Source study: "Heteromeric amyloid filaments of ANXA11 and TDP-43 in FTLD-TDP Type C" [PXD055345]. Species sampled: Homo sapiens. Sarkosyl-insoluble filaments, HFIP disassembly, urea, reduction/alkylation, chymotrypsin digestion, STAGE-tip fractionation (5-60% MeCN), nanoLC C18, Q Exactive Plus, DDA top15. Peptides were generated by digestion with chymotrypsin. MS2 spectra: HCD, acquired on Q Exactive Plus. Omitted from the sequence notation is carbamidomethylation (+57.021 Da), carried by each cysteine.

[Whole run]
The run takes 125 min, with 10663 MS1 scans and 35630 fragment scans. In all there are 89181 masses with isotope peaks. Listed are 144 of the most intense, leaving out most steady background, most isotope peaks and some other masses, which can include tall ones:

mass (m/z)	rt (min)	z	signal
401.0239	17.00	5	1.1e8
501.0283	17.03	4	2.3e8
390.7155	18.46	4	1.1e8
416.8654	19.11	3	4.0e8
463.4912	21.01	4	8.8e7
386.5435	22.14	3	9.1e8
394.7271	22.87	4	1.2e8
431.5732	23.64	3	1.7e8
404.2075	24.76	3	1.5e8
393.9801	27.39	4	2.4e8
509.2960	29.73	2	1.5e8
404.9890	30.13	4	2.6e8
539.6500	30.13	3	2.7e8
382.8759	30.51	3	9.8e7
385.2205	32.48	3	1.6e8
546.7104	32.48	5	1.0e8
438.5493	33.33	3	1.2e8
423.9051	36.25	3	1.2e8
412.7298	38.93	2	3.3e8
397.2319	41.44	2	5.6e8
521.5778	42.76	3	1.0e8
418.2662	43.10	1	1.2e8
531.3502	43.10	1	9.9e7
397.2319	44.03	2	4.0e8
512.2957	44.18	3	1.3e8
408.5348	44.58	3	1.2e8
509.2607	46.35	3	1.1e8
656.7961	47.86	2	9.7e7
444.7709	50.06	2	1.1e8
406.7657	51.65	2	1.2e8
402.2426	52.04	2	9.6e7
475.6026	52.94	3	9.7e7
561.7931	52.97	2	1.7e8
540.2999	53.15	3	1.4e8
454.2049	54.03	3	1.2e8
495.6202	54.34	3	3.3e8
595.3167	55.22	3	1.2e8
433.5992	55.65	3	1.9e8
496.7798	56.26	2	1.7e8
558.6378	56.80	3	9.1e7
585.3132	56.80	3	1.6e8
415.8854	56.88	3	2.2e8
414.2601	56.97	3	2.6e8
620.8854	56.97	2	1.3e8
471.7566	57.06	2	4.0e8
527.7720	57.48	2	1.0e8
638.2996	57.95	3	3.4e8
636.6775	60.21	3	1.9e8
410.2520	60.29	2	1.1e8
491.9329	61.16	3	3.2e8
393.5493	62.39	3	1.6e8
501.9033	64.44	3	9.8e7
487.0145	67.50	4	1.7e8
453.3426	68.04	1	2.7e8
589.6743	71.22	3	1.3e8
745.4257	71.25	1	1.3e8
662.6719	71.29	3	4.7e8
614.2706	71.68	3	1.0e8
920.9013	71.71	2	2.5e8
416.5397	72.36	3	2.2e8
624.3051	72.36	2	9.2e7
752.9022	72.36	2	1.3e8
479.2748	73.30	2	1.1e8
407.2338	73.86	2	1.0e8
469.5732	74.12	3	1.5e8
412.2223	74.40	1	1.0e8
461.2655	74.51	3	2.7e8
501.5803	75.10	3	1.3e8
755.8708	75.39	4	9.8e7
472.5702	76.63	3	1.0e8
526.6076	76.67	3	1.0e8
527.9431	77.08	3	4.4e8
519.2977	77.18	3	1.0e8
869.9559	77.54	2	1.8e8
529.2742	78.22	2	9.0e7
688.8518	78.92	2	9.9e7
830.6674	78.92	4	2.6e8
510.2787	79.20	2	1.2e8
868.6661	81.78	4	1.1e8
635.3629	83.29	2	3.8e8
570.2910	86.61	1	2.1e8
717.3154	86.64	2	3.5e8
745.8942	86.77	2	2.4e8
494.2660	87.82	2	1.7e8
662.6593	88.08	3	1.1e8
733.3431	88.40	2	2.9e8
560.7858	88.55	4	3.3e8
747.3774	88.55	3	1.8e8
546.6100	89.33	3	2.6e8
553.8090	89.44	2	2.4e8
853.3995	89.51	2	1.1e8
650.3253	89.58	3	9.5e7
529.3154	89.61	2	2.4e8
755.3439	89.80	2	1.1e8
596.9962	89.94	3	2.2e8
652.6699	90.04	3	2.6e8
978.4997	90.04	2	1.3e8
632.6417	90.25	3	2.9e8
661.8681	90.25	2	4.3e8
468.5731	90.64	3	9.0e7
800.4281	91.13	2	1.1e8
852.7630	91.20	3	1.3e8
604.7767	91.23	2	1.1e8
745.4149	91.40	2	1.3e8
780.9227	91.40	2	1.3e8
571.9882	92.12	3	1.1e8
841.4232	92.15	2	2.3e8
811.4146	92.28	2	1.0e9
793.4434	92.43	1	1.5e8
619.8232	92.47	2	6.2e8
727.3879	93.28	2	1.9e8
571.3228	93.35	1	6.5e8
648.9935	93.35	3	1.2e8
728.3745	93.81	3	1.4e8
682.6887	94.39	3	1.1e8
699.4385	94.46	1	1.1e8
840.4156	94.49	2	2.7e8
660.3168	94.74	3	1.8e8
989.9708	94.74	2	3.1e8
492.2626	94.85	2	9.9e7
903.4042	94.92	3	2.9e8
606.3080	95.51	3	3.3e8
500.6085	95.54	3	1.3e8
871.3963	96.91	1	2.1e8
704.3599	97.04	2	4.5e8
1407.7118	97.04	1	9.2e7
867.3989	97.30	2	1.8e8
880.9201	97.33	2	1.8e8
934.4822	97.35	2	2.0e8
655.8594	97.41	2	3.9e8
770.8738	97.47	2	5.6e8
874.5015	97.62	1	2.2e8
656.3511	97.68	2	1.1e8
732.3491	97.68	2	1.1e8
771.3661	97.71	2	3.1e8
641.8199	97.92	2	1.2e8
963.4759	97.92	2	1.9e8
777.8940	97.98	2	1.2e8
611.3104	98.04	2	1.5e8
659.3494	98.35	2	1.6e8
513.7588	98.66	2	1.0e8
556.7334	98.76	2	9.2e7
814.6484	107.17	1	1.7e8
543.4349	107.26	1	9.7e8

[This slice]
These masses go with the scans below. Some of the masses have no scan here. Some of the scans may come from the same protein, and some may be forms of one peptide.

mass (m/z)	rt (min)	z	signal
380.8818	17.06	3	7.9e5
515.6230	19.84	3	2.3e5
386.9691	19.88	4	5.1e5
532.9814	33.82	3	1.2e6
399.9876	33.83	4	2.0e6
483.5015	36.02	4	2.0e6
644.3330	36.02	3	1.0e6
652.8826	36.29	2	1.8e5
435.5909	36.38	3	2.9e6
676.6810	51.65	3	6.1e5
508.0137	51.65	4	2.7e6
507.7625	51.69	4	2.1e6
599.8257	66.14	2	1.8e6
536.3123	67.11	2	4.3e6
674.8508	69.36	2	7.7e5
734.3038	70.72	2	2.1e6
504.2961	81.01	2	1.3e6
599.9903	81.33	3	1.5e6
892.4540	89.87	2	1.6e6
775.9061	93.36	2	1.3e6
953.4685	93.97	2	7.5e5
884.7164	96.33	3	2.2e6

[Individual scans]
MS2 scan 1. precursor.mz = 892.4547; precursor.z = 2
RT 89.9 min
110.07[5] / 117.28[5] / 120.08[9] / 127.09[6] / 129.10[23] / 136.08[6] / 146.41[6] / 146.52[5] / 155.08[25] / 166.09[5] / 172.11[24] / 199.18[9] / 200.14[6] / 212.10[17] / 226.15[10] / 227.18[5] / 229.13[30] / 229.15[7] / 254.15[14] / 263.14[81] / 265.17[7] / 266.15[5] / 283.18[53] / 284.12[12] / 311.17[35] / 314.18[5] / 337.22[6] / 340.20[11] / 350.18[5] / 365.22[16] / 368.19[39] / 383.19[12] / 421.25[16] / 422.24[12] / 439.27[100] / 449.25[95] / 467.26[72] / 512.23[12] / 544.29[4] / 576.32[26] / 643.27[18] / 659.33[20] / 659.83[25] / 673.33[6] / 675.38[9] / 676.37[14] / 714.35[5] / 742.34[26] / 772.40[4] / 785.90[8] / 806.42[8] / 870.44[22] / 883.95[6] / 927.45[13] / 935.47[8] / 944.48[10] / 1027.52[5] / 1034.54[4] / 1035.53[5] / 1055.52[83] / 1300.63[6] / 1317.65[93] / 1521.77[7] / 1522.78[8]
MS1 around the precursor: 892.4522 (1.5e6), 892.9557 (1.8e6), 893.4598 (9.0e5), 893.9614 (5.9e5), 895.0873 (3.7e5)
Candidates:
#1 GVGPGVPGEVEMVKGQPF | very high
Fragment matches: F immonium (120.08); int(GP-CO) (127.09); a(2) (129.10); int(GP) (155.08); y(1) (166.09); int(GPG) (212.10); int(VGP) (254.15); y(2) (263.14); a(4) (283.18); int(PGE) (284.12); b(4) (311.17); int(KGQ) (314.18); a(5) (340.20); b(5)-H2O (350.18); b(5) (368.19); int(VPGE) (383.19); a(6) (439.27); b(6)-H2O (449.25); b(6) (467.26); int(PGEVE) (512.23); y(5) (576.32); int(PGEVEM) (643.27); y(12)++ (659.33); y(12)++ M+1 (659.83); y(6) (675.38); y(15)++ (785.90); y(7) (806.42); precursor-NH3++ (883.95); y(8) (935.47); y(9) (1034.54); y(12)-NH3 (1300.63); y(12) (1317.65); b(16) (1521.77); b(16) M+1 (1522.78)

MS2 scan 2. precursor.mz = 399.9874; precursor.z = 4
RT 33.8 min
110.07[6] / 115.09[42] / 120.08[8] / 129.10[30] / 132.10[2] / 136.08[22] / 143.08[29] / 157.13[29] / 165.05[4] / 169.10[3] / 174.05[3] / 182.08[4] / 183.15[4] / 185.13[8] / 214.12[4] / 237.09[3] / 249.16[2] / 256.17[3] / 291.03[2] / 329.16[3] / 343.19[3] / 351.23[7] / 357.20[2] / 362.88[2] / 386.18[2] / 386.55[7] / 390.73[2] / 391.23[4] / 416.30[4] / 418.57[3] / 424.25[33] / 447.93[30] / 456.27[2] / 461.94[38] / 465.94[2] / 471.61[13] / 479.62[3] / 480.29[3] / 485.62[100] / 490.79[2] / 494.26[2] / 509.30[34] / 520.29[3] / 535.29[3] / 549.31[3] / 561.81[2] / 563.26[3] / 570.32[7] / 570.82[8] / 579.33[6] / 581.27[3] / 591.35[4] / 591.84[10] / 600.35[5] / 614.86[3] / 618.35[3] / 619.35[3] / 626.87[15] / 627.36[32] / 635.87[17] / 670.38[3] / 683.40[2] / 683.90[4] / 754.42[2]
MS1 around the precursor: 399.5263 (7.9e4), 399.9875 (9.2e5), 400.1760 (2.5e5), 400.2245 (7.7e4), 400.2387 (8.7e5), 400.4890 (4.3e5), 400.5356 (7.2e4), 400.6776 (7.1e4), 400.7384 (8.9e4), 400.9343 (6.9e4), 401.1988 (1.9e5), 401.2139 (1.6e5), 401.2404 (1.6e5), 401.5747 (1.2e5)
Candidates:
#1 AAAIAGAVRDREKRL | very high
Fragment matches: a(2) (115.09); y(1) (132.10); b(2) (143.08); int(AI-CO) (157.13); int(AI) (185.13); b(3) (214.12); int(AAI) (256.17); y(5)++ (351.23); y(3) (416.30); y(11)+++ (424.25); y(12)+++ (461.94); y(13)+++ (485.62); y(14)+++ (509.30); y(10)-H2O++ (591.35); y(10)-NH3++ (591.84); y(10)++ (600.35); y(11)-H2O++ (626.87); y(11)-NH3++ (627.36); y(11)++ (635.87); y(12)-H2O++ (683.40); y(12)-NH3++ (683.90)

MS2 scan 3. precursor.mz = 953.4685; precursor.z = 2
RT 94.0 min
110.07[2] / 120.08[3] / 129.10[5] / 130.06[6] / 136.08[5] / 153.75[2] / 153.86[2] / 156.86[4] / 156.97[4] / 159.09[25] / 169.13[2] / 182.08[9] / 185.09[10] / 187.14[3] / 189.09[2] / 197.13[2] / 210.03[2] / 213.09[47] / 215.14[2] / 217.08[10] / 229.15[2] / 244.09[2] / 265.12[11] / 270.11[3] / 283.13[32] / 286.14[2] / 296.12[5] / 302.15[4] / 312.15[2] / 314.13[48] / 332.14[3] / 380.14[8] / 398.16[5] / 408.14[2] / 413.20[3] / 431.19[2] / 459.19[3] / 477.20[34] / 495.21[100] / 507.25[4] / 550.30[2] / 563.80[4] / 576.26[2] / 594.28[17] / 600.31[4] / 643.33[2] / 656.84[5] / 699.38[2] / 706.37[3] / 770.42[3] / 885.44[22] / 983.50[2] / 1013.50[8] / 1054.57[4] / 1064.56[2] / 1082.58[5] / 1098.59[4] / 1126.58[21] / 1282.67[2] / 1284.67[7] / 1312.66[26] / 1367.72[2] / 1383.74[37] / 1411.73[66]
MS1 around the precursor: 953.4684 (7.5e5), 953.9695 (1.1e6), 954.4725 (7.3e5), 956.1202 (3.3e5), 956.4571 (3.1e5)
Candidates:
#1 TLDNRVADQLWVPDTY | very high
Fragment matches: Y immonium (136.08); W immonium (159.09); y(1) (182.08); int(PD-CO) (185.09); a(2) (187.14); int(DT-CO) (189.09); b(2)-H2O (197.13); int(PD) (213.09); b(2) (215.14); int(DT) (217.08); int(DQ) (244.09); y(2)-H2O (265.12); y(2) (283.13); int(VAD) (286.14); int(PDT-H2O) (296.12); b(3)-H2O (312.15); int(PDT) (314.13); y(3)-H2O (380.14); y(3) (398.16); int(VPDT) (413.20); y(4)-H2O (477.20); y(4) (495.21); b(9)++ (507.25); b(10)++ (563.80); y(5)-H2O (576.26); y(5) (594.28); b(5) (600.31); b(11)++ (656.84); b(6) (699.38); b(12)++ (706.37); b(7) (770.42); b(8) (885.44); b(9) (1013.50); a(10) (1098.59); b(10) (1126.58); a(11) (1284.67); b(11) (1312.66); a(12) (1383.74); b(12) (1411.73)

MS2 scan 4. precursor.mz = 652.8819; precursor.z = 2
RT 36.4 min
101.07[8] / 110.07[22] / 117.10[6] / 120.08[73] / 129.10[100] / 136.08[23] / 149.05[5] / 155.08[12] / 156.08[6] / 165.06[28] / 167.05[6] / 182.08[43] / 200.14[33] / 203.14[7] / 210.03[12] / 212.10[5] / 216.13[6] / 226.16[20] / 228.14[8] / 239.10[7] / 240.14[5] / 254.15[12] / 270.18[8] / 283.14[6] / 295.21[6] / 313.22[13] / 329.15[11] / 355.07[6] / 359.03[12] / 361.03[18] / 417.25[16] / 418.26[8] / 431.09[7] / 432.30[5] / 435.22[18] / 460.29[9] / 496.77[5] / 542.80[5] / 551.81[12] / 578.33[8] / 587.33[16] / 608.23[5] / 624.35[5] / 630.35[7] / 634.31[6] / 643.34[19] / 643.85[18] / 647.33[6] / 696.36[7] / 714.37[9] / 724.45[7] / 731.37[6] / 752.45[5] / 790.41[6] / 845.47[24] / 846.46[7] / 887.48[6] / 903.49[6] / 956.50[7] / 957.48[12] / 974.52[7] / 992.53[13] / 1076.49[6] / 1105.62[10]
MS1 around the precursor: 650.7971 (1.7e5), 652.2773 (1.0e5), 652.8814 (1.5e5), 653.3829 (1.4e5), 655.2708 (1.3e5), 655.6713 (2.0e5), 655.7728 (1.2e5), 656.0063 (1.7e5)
Candidates:
#1 AKLFPKSDSKAL | very high
Fragment matches: F immonium (120.08); b(2) (200.14); y(2) (203.14); b(3)-H2O (295.21); b(3) (313.22); y(4) (418.26); a(4) (432.30); b(4) (460.29); y(9)++ (496.77); b(10)-H2O++ (542.80); b(10)++ (551.81); b(11)-H2O++ (578.33); b(11)++ (587.33); int(PKSDSK) (643.34); y(8) (845.47); b(8) (887.48); b(9) (974.52); y(9) (992.53); y(10) (1105.62)

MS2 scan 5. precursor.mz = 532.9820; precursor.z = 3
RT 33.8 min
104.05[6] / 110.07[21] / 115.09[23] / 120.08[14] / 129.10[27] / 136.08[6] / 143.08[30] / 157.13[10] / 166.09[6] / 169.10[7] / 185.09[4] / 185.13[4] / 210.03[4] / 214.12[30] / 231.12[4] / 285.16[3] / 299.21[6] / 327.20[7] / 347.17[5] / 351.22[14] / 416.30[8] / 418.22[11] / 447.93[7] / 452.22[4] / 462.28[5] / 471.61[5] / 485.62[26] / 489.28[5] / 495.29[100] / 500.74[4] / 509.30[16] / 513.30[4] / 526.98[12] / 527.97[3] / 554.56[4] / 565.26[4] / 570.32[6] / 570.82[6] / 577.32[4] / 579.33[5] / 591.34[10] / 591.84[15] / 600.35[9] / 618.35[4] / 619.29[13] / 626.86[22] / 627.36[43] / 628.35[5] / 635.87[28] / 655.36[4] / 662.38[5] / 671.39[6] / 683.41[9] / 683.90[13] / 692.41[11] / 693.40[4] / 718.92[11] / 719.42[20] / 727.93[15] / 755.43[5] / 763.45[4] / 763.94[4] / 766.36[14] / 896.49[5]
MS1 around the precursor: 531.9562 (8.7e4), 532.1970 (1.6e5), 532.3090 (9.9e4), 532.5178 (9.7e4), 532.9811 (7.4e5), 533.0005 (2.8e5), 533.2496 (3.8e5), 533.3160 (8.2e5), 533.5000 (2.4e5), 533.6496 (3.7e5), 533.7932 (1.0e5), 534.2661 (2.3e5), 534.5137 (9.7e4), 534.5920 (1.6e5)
Same neutral mass as scan 2, at another charge and at about the same time. The peaks in common include that scan's b(2), b(3), y(3), y(5)++, y(10)++, y(11)++, y(13)+++ and y(14)+++.
Candidates:
#1 AAAIAGAVRDREKRL | very high
Fragment matches: a(2) (115.09); b(2) (143.08); int(AI-CO) (157.13); int(AI) (185.13); b(3) (214.12); a(4) (299.21); b(4) (327.20); y(5)++ (351.22); y(3) (416.30); y(13)+++ (485.62); y(14)+++ (509.30); precursor-H2O+++ (526.98); y(10)-H2O++ (591.34); y(10)-NH3++ (591.84); y(10)++ (600.35); y(11)-H2O++ (626.86); y(11)-NH3++ (627.36); y(11)++ (635.87); b(13)++ (655.36); y(12)-H2O++ (683.41); y(12)-NH3++ (683.90); y(12)++ (692.41); y(13)-H2O++ (718.92); y(13)-NH3++ (719.42); y(13)++ (727.93); y(14)++ (763.45); b(10) (896.49)

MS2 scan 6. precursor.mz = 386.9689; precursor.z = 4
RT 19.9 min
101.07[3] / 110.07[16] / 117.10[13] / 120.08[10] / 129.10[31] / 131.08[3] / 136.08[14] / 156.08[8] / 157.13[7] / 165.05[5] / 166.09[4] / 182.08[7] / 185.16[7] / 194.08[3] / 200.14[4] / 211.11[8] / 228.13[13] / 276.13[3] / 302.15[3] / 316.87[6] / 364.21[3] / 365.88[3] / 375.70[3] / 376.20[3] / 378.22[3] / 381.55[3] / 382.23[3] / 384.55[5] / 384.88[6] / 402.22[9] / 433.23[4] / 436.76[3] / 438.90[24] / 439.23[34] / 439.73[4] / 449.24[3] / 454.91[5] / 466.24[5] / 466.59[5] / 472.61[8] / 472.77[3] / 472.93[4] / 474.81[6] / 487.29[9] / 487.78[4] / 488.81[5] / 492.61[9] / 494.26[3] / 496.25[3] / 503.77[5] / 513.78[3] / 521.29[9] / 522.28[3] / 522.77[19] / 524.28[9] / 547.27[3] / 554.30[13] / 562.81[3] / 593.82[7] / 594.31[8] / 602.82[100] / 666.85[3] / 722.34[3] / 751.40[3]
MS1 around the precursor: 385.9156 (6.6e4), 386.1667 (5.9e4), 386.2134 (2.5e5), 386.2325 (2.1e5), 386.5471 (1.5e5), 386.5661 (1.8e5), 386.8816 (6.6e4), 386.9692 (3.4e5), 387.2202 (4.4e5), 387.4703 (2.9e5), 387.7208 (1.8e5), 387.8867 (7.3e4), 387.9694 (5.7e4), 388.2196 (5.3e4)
Candidates:
#1 LVQPTKRPEGRTY | very high
Fragment matches: Q immonium (101.07); Y immonium (136.08); y(1) (182.08); a(2) (185.16); int(VQ-CO) (200.14); int(VQ) (228.13); y(10)+++ (402.22); y(3) (439.23); y(7)++ (439.73); y(4) (496.25); y(8)++ (503.77); y(9)++ (554.30); y(10)-H2O++ (593.82); y(10)-NH3++ (594.31); y(10)++ (602.82); y(11)++ (666.85); y(6) (722.34)

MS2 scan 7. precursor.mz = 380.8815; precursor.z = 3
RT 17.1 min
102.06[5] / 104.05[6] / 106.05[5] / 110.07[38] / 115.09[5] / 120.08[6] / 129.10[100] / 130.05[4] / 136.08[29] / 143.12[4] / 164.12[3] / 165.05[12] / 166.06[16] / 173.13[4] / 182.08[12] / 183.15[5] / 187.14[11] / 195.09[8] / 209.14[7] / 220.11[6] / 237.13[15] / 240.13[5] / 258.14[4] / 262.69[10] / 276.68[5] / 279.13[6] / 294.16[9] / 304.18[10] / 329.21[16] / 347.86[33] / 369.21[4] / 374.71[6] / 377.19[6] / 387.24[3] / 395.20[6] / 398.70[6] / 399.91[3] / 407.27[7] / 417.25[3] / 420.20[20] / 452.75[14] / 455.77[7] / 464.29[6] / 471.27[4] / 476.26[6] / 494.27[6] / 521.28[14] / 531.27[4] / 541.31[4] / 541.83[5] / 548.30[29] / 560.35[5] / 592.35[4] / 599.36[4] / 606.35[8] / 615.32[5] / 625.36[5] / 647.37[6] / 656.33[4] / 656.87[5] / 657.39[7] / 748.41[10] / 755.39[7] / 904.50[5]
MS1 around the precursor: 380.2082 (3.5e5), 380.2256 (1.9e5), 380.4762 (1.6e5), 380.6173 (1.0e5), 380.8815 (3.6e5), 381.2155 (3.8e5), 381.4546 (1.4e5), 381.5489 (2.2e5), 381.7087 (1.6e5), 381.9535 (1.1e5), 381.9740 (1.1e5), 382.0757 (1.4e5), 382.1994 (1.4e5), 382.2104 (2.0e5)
Candidates:
#1 VHGVTVKNRM | very high
Fragment matches: M immonium (104.05); H immonium (110.07); a(2) (209.14); b(2) (237.13); int(GVT-H2O) (240.13); int(GVT) (258.14); b(3) (294.16); y(9)+++ (347.86); y(6)++ (374.71); y(3) (420.20); y(8)++ (452.75); b(5)-H2O (476.26); b(5) (494.27); y(9)++ (521.28); y(4)-NH3 (531.27); y(4) (548.30); y(5) (647.37); y(6) (748.41); y(8) (904.50)

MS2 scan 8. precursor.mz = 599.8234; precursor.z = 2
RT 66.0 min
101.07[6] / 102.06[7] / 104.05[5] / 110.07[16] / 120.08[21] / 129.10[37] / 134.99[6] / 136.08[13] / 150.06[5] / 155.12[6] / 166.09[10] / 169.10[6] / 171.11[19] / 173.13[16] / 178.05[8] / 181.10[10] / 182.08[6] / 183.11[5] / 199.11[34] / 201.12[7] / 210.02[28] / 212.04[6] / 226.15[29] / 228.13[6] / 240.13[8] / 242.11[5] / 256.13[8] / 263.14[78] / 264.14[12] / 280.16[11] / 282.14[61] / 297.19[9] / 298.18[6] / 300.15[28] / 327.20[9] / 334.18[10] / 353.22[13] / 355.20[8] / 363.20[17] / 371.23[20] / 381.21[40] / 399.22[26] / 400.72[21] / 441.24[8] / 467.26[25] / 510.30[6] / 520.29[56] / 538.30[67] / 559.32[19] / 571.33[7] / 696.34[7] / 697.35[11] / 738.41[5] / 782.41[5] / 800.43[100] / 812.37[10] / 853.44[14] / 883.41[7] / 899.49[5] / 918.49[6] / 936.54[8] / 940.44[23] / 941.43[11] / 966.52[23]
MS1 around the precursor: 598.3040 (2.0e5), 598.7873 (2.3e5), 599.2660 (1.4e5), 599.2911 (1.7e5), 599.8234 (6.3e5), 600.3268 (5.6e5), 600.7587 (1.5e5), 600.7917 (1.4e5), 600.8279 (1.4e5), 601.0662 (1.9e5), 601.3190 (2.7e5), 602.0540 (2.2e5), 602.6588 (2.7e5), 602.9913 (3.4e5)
Candidates:
#1 TPTVPGSPKAPF | very high
Fragment matches: F immonium (120.08); y(1) (166.09); int(AP) (169.10); a(2) (171.11); int(TV-CO) (173.13); b(2)-H2O (181.10); int(TV-H2O) (183.11); b(2) (199.11); int(TV) (201.12); int(PK) (226.15); int(PGS) (242.11); y(2) (263.14); int(PTV-H2O) (280.16); b(3)-H2O (282.14); int(PKA) (297.19); int(PTV) (298.18); b(3) (300.15); y(3) (334.18); int(TVPG) (355.20); a(4) (371.23); b(4)-H2O (381.21); b(4) (399.22); y(8)++ (400.72); y(9)-H2O++ (441.24); int(PGSPK) (467.26); int(PGSPKA) (538.30); y(5) (559.32); y(8)-H2O (782.41); y(8) (800.43); y(9) (899.49)

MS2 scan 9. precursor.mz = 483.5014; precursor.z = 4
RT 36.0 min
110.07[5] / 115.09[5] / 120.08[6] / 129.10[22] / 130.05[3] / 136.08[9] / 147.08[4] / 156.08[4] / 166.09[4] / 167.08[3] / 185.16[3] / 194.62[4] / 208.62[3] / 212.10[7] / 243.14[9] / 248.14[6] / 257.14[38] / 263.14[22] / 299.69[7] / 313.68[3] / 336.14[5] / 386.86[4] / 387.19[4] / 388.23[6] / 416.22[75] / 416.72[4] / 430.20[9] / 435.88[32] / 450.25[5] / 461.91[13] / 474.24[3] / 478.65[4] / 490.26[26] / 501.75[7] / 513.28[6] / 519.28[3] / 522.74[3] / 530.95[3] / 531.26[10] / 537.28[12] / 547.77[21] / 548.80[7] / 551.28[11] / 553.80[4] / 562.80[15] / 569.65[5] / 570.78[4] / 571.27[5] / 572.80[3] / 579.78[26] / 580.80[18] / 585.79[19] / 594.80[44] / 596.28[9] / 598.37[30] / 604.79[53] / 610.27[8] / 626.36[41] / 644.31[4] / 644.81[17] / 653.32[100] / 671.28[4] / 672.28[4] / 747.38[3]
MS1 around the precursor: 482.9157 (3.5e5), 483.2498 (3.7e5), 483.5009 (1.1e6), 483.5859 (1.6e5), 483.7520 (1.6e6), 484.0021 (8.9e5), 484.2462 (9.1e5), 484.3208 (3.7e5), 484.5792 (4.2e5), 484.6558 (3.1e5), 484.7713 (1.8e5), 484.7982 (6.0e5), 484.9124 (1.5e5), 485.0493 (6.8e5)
Candidates:
#1 TRSAPLPNDSQARSGARF | very high
Fragment matches: F immonium (120.08); y(1) (166.09); b(4)++ (208.62); int(PN) (212.10); b(5)-H2O++ (248.14); b(5)++ (257.14); b(6)++ (313.68); a(4) (388.23); b(4) (416.22); y(12)+++ (435.88); y(9)++ (490.26); b(5) (513.28); y(5) (537.28); y(10)++ (547.77); y(11)-NH3++ (596.28); a(6) (598.37); y(11)++ (604.79); b(6) (626.36); y(12)-H2O++ (644.31); y(12)-NH3++ (644.81); y(12)++ (653.32); y(7)-NH3 (747.38)

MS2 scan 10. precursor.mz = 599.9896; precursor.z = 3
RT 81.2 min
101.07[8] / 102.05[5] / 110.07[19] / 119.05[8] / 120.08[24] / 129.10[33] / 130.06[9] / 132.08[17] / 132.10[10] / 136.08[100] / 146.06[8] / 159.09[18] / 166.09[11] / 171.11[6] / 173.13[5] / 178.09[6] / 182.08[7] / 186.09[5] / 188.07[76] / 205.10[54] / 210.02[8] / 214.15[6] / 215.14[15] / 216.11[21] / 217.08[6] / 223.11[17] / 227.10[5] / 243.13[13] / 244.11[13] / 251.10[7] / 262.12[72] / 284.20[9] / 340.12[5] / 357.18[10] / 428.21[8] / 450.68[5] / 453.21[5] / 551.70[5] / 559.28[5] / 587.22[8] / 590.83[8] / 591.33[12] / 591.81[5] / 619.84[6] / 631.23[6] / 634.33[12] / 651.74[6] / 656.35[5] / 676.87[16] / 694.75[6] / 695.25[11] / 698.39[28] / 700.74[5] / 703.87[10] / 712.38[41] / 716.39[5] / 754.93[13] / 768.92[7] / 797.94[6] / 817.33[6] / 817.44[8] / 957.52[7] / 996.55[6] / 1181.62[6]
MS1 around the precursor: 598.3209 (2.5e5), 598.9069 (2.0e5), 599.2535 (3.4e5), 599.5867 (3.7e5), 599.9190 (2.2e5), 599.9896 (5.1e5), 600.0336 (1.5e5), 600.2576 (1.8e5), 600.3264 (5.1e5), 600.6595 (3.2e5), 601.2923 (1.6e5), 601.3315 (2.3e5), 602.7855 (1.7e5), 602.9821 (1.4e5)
Candidates:
#1 IENAKQVGRLENAIGW | very high
Fragment matches: Q immonium (101.07); E immonium (102.05); W immonium (159.09); y(1) (205.10); a(2) (215.14); b(2) (243.13); y(2)-H2O (244.11); y(2) (262.12); b(3) (357.18); b(4) (428.21); b(11)++ (619.84); b(12)++ (676.87); b(13)-NH3++ (703.87); b(13)++ (712.38); b(14)++ (768.92); b(9) (996.55)

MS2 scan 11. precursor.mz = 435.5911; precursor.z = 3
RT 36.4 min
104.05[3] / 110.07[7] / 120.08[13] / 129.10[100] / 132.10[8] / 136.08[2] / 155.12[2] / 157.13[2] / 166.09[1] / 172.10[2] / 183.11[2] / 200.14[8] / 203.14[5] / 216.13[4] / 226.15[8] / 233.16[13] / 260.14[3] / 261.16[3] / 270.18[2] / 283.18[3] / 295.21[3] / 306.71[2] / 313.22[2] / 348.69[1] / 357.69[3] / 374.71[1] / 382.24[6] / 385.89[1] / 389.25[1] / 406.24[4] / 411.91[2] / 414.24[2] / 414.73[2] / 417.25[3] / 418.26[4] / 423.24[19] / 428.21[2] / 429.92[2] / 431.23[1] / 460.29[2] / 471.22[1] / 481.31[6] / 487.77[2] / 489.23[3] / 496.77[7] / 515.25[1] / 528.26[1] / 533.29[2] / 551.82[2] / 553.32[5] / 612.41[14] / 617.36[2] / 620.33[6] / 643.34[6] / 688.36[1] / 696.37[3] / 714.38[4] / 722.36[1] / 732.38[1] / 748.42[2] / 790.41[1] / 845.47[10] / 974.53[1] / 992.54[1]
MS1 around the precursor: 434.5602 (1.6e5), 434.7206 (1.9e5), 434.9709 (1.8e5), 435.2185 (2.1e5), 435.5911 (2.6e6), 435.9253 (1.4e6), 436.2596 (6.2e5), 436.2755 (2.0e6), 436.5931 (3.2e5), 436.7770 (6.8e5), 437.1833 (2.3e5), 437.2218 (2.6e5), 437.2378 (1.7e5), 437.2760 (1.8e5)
The same neutral mass as scan 4, at another charge and at about the same time. Recurring here: that scan's b(4), b(9), b(10)++, y(2), y(4), y(8), y(9) and y(9)++.
Candidates:
#1 AKLFPKSDSKAL | very high
Fragment matches: F immonium (120.08); y(1) (132.10); b(2)-NH3 (183.11); b(2) (200.14); y(2) (203.14); b(3)-H2O (295.21); b(3) (313.22); y(7)++ (374.71); int(KLF) (389.25); y(11)+++ (411.91); y(8)-H2O++ (414.24); y(8)-NH3++ (414.73); y(4) (418.26); y(8)++ (423.24); int(PKSD) (428.21); precursor-NH3+++ (429.92); b(4) (460.29); b(9)++ (487.77); y(9)++ (496.77); int(PKSDS) (515.25); y(5) (533.29); b(10)++ (551.82); y(10)++ (553.32); y(11)++ (617.36); y(6) (620.33); int(PKSDSK) (643.34); y(7) (748.42); y(8) (845.47); b(9) (974.53); y(9) (992.54)

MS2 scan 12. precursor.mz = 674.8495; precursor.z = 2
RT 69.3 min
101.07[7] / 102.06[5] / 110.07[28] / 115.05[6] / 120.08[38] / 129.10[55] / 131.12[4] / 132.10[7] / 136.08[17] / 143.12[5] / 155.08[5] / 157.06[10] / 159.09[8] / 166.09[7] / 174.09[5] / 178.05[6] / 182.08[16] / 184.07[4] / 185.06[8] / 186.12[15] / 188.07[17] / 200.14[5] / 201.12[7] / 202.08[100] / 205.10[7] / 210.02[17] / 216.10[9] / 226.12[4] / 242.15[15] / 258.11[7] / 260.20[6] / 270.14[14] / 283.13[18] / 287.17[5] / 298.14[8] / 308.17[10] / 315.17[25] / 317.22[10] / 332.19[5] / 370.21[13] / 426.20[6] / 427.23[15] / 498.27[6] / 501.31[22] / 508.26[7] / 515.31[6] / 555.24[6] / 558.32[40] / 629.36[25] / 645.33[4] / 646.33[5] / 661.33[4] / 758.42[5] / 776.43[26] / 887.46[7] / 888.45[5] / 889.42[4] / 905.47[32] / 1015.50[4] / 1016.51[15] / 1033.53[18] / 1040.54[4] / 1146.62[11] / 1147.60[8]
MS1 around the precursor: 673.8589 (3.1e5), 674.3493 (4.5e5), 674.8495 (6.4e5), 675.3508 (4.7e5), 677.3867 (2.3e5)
Candidates:
#1 SNLQEFAGPSGKL selected as M+1 | very high
Fragment matches: Q immonium (101.07); E immonium (102.06); F immonium (120.08); y(1) (132.10); int(GP) (155.08); a(2) (174.09); b(2)-H2O (184.07); b(2)-NH3 (185.06); int(GK) (186.12); b(2) (202.08); int(AGP) (226.12); int(LQ) (242.15); int(QE) (258.11); y(2) (260.20); a(3) (287.17); b(3)-NH3 (298.14); b(3) (315.17); y(3) (317.22); int(PSGK) (370.21); b(4)-NH3 (426.20); y(5) (501.31); y(10)-H2O++ (508.26); b(5)-NH3 (555.24); y(6) (558.32); y(7) (629.36); y(8)-H2O (758.42); y(8) (776.43); y(9)-H2O (887.46); y(9)-NH3 (888.45); y(9) (905.47); y(10)-NH3 (1016.51); y(10) (1033.53); y(11) (1146.62)

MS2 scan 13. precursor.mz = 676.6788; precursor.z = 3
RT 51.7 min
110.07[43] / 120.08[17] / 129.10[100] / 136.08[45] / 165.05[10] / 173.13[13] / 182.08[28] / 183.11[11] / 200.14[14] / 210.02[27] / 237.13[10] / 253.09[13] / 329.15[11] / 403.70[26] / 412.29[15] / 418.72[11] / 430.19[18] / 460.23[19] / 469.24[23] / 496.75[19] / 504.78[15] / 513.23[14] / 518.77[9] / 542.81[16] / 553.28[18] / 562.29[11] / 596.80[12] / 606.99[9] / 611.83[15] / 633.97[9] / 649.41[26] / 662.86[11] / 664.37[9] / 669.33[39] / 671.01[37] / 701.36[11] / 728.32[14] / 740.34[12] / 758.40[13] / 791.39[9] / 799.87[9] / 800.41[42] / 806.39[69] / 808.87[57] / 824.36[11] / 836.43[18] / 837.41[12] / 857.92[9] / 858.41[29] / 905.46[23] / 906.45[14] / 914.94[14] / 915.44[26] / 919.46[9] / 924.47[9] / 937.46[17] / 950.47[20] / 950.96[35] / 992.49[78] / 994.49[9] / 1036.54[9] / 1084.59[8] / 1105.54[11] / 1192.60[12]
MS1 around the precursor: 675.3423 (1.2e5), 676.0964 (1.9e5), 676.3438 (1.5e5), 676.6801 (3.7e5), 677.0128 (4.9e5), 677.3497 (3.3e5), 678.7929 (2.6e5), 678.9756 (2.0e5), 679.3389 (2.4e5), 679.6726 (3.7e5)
Candidates:
#1 KALVHDGDTVSVHRPSFY | very high
Fragment matches: H immonium (110.07); F immonium (120.08); Y immonium (136.08); y(1) (182.08); b(2)-NH3 (183.11); b(2) (200.14); int(VH) (237.13); int(HD) (253.09); y(2) (329.15); y(6)++ (403.70); b(4) (412.29); b(8)++ (418.72); b(9)-H2O++ (460.23); b(9)++ (469.24); y(8)++ (496.75); y(4) (513.23); b(10)++ (518.77); b(11)-H2O++ (553.28); b(11)++ (562.29); y(10)++ (596.80); b(12)++ (611.83); b(6) (664.37); y(5) (669.33); precursor-NH3+++ (671.01); y(13)++ (740.34); b(14)++ (758.40); y(14)-H2O++ (799.87); y(6) (806.39); y(14)++ (808.87); b(8) (836.43); y(15)++ (858.41); y(7) (905.46); y(16)-NH3++ (906.45); y(16)++ (914.94); y(16)++ M+1 (915.44); b(9)-H2O (919.46); b(9) (937.46); y(17)++ (950.47); y(17)++ M+1 (950.96); y(8) (992.49); b(10) (1036.54); y(10) (1192.60)

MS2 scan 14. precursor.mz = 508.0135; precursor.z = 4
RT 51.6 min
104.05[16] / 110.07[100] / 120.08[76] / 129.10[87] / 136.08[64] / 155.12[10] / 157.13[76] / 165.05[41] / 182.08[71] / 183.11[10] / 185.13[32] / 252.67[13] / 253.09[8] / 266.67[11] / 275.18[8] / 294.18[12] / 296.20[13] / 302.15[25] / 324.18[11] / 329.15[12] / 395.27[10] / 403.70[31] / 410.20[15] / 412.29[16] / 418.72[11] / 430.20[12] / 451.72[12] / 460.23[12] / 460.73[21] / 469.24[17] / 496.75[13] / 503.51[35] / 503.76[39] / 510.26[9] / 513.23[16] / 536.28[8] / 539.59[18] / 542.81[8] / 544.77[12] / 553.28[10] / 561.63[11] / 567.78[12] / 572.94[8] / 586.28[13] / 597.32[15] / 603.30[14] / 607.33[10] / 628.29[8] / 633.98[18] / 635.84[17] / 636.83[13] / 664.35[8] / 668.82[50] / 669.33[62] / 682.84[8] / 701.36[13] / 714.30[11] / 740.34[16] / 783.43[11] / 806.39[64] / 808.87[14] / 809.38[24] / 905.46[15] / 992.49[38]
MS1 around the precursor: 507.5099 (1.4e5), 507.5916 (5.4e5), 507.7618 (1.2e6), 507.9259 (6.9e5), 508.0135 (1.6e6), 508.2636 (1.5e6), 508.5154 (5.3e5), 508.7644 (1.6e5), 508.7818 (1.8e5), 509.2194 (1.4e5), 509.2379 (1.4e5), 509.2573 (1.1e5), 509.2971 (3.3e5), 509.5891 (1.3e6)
Candidates:
#1 KALVHDGDTVSVHRPSFY selected as M+1 | very high
Fragment matches: H immonium (110.07); F immonium (120.08); Y immonium (136.08); int(AL-CO) (157.13); y(1) (182.08); b(2)-NH3 (183.11); int(AL) (185.13); int(HD) (253.09); b(5)-NH3++ (266.67); b(5)++ (275.18); b(3)-NH3 (296.20); b(6)-NH3++ (324.18); y(2) (329.15); b(4)-NH3 (395.27); y(6)++ (403.70); b(8)-NH3++ (410.20); b(4) (412.29); b(8)++ (418.72); b(9)-H2O++ (460.23); b(9)-NH3++ (460.73); b(9)++ (469.24); y(8)++ (496.75); precursor-NH3++++ (503.51); precursor-NH3++++ M+1 (503.76); b(10)-NH3++ (510.26); y(4) (513.23); y(14)+++ (539.59); b(11)-H2O++ (553.28); y(17)+++ (633.98); y(5) (669.33); y(12)++ (682.84); y(13)++ (740.34); y(6) (806.39); y(14)++ (808.87); y(14)++ M+1 (809.38); y(7) (905.46); y(8) (992.49)

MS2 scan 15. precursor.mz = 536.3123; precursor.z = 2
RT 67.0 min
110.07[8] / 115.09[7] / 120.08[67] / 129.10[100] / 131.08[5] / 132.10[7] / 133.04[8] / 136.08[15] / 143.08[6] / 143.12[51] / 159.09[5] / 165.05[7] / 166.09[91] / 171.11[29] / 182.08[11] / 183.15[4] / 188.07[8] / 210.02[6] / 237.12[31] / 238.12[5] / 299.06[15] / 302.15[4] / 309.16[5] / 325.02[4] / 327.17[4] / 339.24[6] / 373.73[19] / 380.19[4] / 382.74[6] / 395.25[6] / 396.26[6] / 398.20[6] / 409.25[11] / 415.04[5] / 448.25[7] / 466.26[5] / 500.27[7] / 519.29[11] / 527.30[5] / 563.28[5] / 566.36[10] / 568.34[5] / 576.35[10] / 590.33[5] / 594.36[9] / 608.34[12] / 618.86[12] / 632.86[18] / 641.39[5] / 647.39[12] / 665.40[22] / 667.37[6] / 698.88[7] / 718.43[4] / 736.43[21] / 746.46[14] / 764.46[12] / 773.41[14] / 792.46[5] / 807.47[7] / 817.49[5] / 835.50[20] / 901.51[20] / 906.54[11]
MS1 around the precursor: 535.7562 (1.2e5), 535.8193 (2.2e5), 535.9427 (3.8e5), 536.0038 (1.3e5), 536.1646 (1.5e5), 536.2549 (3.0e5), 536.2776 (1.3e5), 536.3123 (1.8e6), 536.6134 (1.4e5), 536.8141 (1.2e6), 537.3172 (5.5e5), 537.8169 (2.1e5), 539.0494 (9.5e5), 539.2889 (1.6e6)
Candidates:
#1 AVKPLGPTAAF | very high
Fragment matches: int(AA-CO) (115.09); F immonium (120.08); int(AA) (143.08); a(2) (143.12); y(1) (166.09); b(2) (171.11); y(2) (237.12); int(GPTA) (327.17); int(KPL) (339.24); b(8)-H2O++ (373.73); b(8)++ (382.74); b(4) (396.26); b(9)-H2O++ (409.25); y(6) (563.28); b(6) (566.36); b(8)-H2O (746.46); b(8) (764.46); y(8) (773.41); b(9)-H2O (817.49); b(9) (835.50); y(9) (901.51); b(10) (906.54)

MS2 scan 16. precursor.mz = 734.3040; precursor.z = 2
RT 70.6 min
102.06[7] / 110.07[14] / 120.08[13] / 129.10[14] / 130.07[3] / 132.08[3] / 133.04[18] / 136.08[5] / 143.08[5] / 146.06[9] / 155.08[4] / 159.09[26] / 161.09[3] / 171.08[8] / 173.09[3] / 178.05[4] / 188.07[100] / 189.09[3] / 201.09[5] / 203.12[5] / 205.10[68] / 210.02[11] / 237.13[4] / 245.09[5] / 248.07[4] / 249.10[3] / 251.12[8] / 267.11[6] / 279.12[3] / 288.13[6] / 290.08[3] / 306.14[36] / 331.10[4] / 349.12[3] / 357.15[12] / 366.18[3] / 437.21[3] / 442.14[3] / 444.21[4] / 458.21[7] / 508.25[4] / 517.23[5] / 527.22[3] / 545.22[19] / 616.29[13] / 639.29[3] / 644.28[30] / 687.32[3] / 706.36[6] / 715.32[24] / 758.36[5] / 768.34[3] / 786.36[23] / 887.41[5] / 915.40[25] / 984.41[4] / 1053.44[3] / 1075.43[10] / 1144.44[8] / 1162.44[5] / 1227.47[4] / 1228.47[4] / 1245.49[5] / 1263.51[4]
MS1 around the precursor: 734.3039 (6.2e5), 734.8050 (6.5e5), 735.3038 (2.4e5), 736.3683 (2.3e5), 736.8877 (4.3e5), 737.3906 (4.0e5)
Candidates:
#1 FMEHVAAECSTW | very high
Fragment matches: E immonium (102.06); H immonium (110.07); F immonium (120.08); C(cam) immonium (133.04); int(AA) (143.08); W immonium (159.09); int(ST-CO) (161.09); int(ST-H2O) (171.08); int(AE-CO) (173.09); int(ST) (189.09); int(AE) (201.09); y(1) (205.10); int(HV) (237.13); int(CS) (248.07); int(EH-H2O) (249.10); a(2) (251.12); int(EH) (267.11); b(2) (279.12); y(2)-H2O (288.13); int(EC) (290.08); y(2) (306.14); int(CST-H2O) (331.10); int(CST) (349.12); int(EHV) (366.18); int(EHVA) (437.21); b(8)++ (458.21); b(4) (545.22); a(5) (616.29); b(5) (644.28); b(6) (715.32); a(7) (758.36); b(7) (786.36); a(8) (887.41); b(8) (915.40); b(9) (1075.43); b(11)-H2O (1245.49); b(11) (1263.51)

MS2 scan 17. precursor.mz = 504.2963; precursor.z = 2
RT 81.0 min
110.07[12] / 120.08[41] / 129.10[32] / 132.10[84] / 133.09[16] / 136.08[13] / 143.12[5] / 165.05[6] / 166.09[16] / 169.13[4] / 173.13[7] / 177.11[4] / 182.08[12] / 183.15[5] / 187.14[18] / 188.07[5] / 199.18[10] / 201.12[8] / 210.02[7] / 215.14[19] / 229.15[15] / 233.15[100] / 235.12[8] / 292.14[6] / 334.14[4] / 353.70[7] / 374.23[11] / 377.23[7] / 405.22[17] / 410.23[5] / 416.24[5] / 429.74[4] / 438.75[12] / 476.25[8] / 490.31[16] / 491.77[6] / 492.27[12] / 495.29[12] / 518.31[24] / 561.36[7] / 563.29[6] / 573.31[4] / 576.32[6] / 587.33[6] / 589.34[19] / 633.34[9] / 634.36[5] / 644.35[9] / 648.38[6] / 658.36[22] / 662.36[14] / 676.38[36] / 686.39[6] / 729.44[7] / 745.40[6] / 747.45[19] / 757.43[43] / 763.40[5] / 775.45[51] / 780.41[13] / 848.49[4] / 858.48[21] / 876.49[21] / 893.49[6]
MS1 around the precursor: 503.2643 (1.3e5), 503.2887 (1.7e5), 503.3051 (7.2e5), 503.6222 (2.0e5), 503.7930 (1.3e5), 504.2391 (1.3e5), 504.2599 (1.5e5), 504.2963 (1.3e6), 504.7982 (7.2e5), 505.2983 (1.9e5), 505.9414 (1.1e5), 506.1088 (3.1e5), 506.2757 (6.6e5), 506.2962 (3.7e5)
Candidates:
#1 LGPHIASVTL | high
Fragment matches: H immonium (110.07); y(1) (132.10); a(2) (143.12); int(VT-CO) (173.13); int(VT) (201.12); y(2)-H2O (215.14); y(2) (233.15); int(PH) (235.12); int(GPH) (292.14); a(4) (377.23); b(4) (405.22); y(8)-H2O++ (410.23); b(9)-H2O++ (429.74); b(9)++ (438.75); a(5) (490.31); precursor-H2O++ (495.29); b(5) (518.31); b(6) (589.34); b(7)-H2O (658.36); b(7) (676.38); a(8) (747.45); b(8)-H2O (757.43); b(8) (775.45); b(9)-H2O (858.48); b(9) (876.49)

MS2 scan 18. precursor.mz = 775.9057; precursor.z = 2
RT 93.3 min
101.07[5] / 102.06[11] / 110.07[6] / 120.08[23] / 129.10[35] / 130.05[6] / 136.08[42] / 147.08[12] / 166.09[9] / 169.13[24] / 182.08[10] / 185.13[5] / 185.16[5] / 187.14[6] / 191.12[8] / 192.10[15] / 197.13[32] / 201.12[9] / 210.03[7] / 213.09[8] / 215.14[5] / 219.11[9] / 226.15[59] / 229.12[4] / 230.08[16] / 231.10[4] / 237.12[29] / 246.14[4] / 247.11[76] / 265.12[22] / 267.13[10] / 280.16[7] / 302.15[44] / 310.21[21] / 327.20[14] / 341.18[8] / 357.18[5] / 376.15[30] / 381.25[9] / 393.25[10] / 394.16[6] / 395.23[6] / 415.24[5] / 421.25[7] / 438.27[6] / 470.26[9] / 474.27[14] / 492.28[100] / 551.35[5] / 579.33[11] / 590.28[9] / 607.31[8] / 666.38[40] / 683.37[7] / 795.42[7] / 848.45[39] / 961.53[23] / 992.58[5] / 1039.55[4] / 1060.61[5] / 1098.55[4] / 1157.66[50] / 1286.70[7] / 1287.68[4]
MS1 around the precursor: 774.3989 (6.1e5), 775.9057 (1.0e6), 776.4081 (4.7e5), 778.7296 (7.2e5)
Candidates:
#1 YTEPVIAGLDPKTF | very high
Fragment matches: E immonium (102.06); F immonium (120.08); Y immonium (136.08); y(1) (166.09); int(PV-CO) (169.13); int(IA) (185.13); int(PV) (197.13); int(LD-CO) (201.12); int(DP) (213.09); int(PK) (226.15); int(LD) (229.12); int(TE) (231.10); a(2) (237.12); b(2)-H2O (247.11); b(2) (265.12); y(2) (267.13); int(PVI) (310.21); int(PKT) (327.20); int(DPK) (341.18); int(AGLD) (357.18); b(3)-H2O (376.15); int(PVIA) (381.25); b(3) (394.16); y(3) (395.23); int(PVIAG) (438.27); y(4)-H2O (474.27); y(4) (492.28); int(PVIAGL) (551.35); y(11)++ (579.33); b(5) (590.28); y(5) (607.31); y(8) (848.45); y(9) (961.53); y(10) (1060.61); y(11) (1157.66); y(12) (1286.70)

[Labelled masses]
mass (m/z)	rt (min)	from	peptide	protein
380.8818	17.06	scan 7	VHGVTVKNRM	GABRB1 (or a close relative)
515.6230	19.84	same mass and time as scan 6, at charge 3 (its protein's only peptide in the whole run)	LVQPTKRPEGRTY	ERH (rests on one peptide)
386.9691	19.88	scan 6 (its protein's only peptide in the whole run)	LVQPTKRPEGRTY	ERH (rests on one peptide)
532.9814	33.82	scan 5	AAAIAGAVRDREKRL	SHANK2
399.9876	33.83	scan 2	AAAIAGAVRDREKRL	SHANK2
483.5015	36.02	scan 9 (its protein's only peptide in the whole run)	TRSAPLPNDSQARSGARF	PIP4K2A (rests on one peptide)
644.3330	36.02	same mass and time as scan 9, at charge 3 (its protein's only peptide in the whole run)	TRSAPLPNDSQARSGARF	PIP4K2A (rests on one peptide)
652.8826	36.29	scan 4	AKLFPKSDSKAL	MAPK3
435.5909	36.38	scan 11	AKLFPKSDSKAL	MAPK3
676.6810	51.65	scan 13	KALVHDGDTVSVHRPSFY	PIP5K1C
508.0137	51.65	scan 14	KALVHDGDTVSVHRPSFY selected as M+1	PIP5K1C
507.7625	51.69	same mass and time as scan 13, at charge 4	KALVHDGDTVSVHRPSFY	PIP5K1C
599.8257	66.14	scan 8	TPTVPGSPKAPF	SHANK2
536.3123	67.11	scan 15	AVKPLGPTAAF	PIP5K1C
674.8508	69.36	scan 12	SNLQEFAGPSGKL selected as M+1	TMT1A
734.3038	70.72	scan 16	FMEHVAAECSTW	TMT1A
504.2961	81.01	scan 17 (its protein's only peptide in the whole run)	LGPHIASVTL	VMP1 (rests on one peptide)
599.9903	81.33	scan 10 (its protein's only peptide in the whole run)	IENAKQVGRLENAIGW	COPS5 (rests on one peptide)
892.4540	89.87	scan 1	GVGPGVPGEVEMVKGQPF	MAPK3
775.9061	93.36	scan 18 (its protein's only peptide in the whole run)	YTEPVIAGLDPKTF	PSMB3 (rests on one peptide)
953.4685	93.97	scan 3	TLDNRVADQLWVPDTY	GABRB1 (or a close relative)
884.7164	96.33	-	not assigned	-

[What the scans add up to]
- Scans 1, 4 and 11: 2 peptides of Mitogen-activated protein kinase 3 (MAPK3, P27361). These scans cover residues 19-36 and 293-304 of its 379 residues.
- Scans 2, 5 and 8: 2 peptides of SH3 and multiple ankyrin repeat domains protein 2 (SHANK2, Q9UPX8). These scans cover residues 825-836 and 1079-1093 of its 1849 residues.
- Scans 3 and 7: 2 peptides of Gamma-aminobutyric acid receptor subunit beta-1 (GABRB1, P18505). These scans cover residues 107-122 and 131-140 of its 474 residues. Each could also come from a close relative.
- Scans 12 and 16: 2 peptides of Thiol S-methyltransferase TMT1A (TMT1A, Q9H8H3). These scans cover residues 60-72 and 172-183 of its 244 residues.
- Scans 13, 14 and 15: 2 peptides of Phosphatidylinositol 4-phosphate 5-kinase type-1 gamma (PIP5K1C, O60331). These scans cover residues 414-431 and 465-475 of its 668 residues.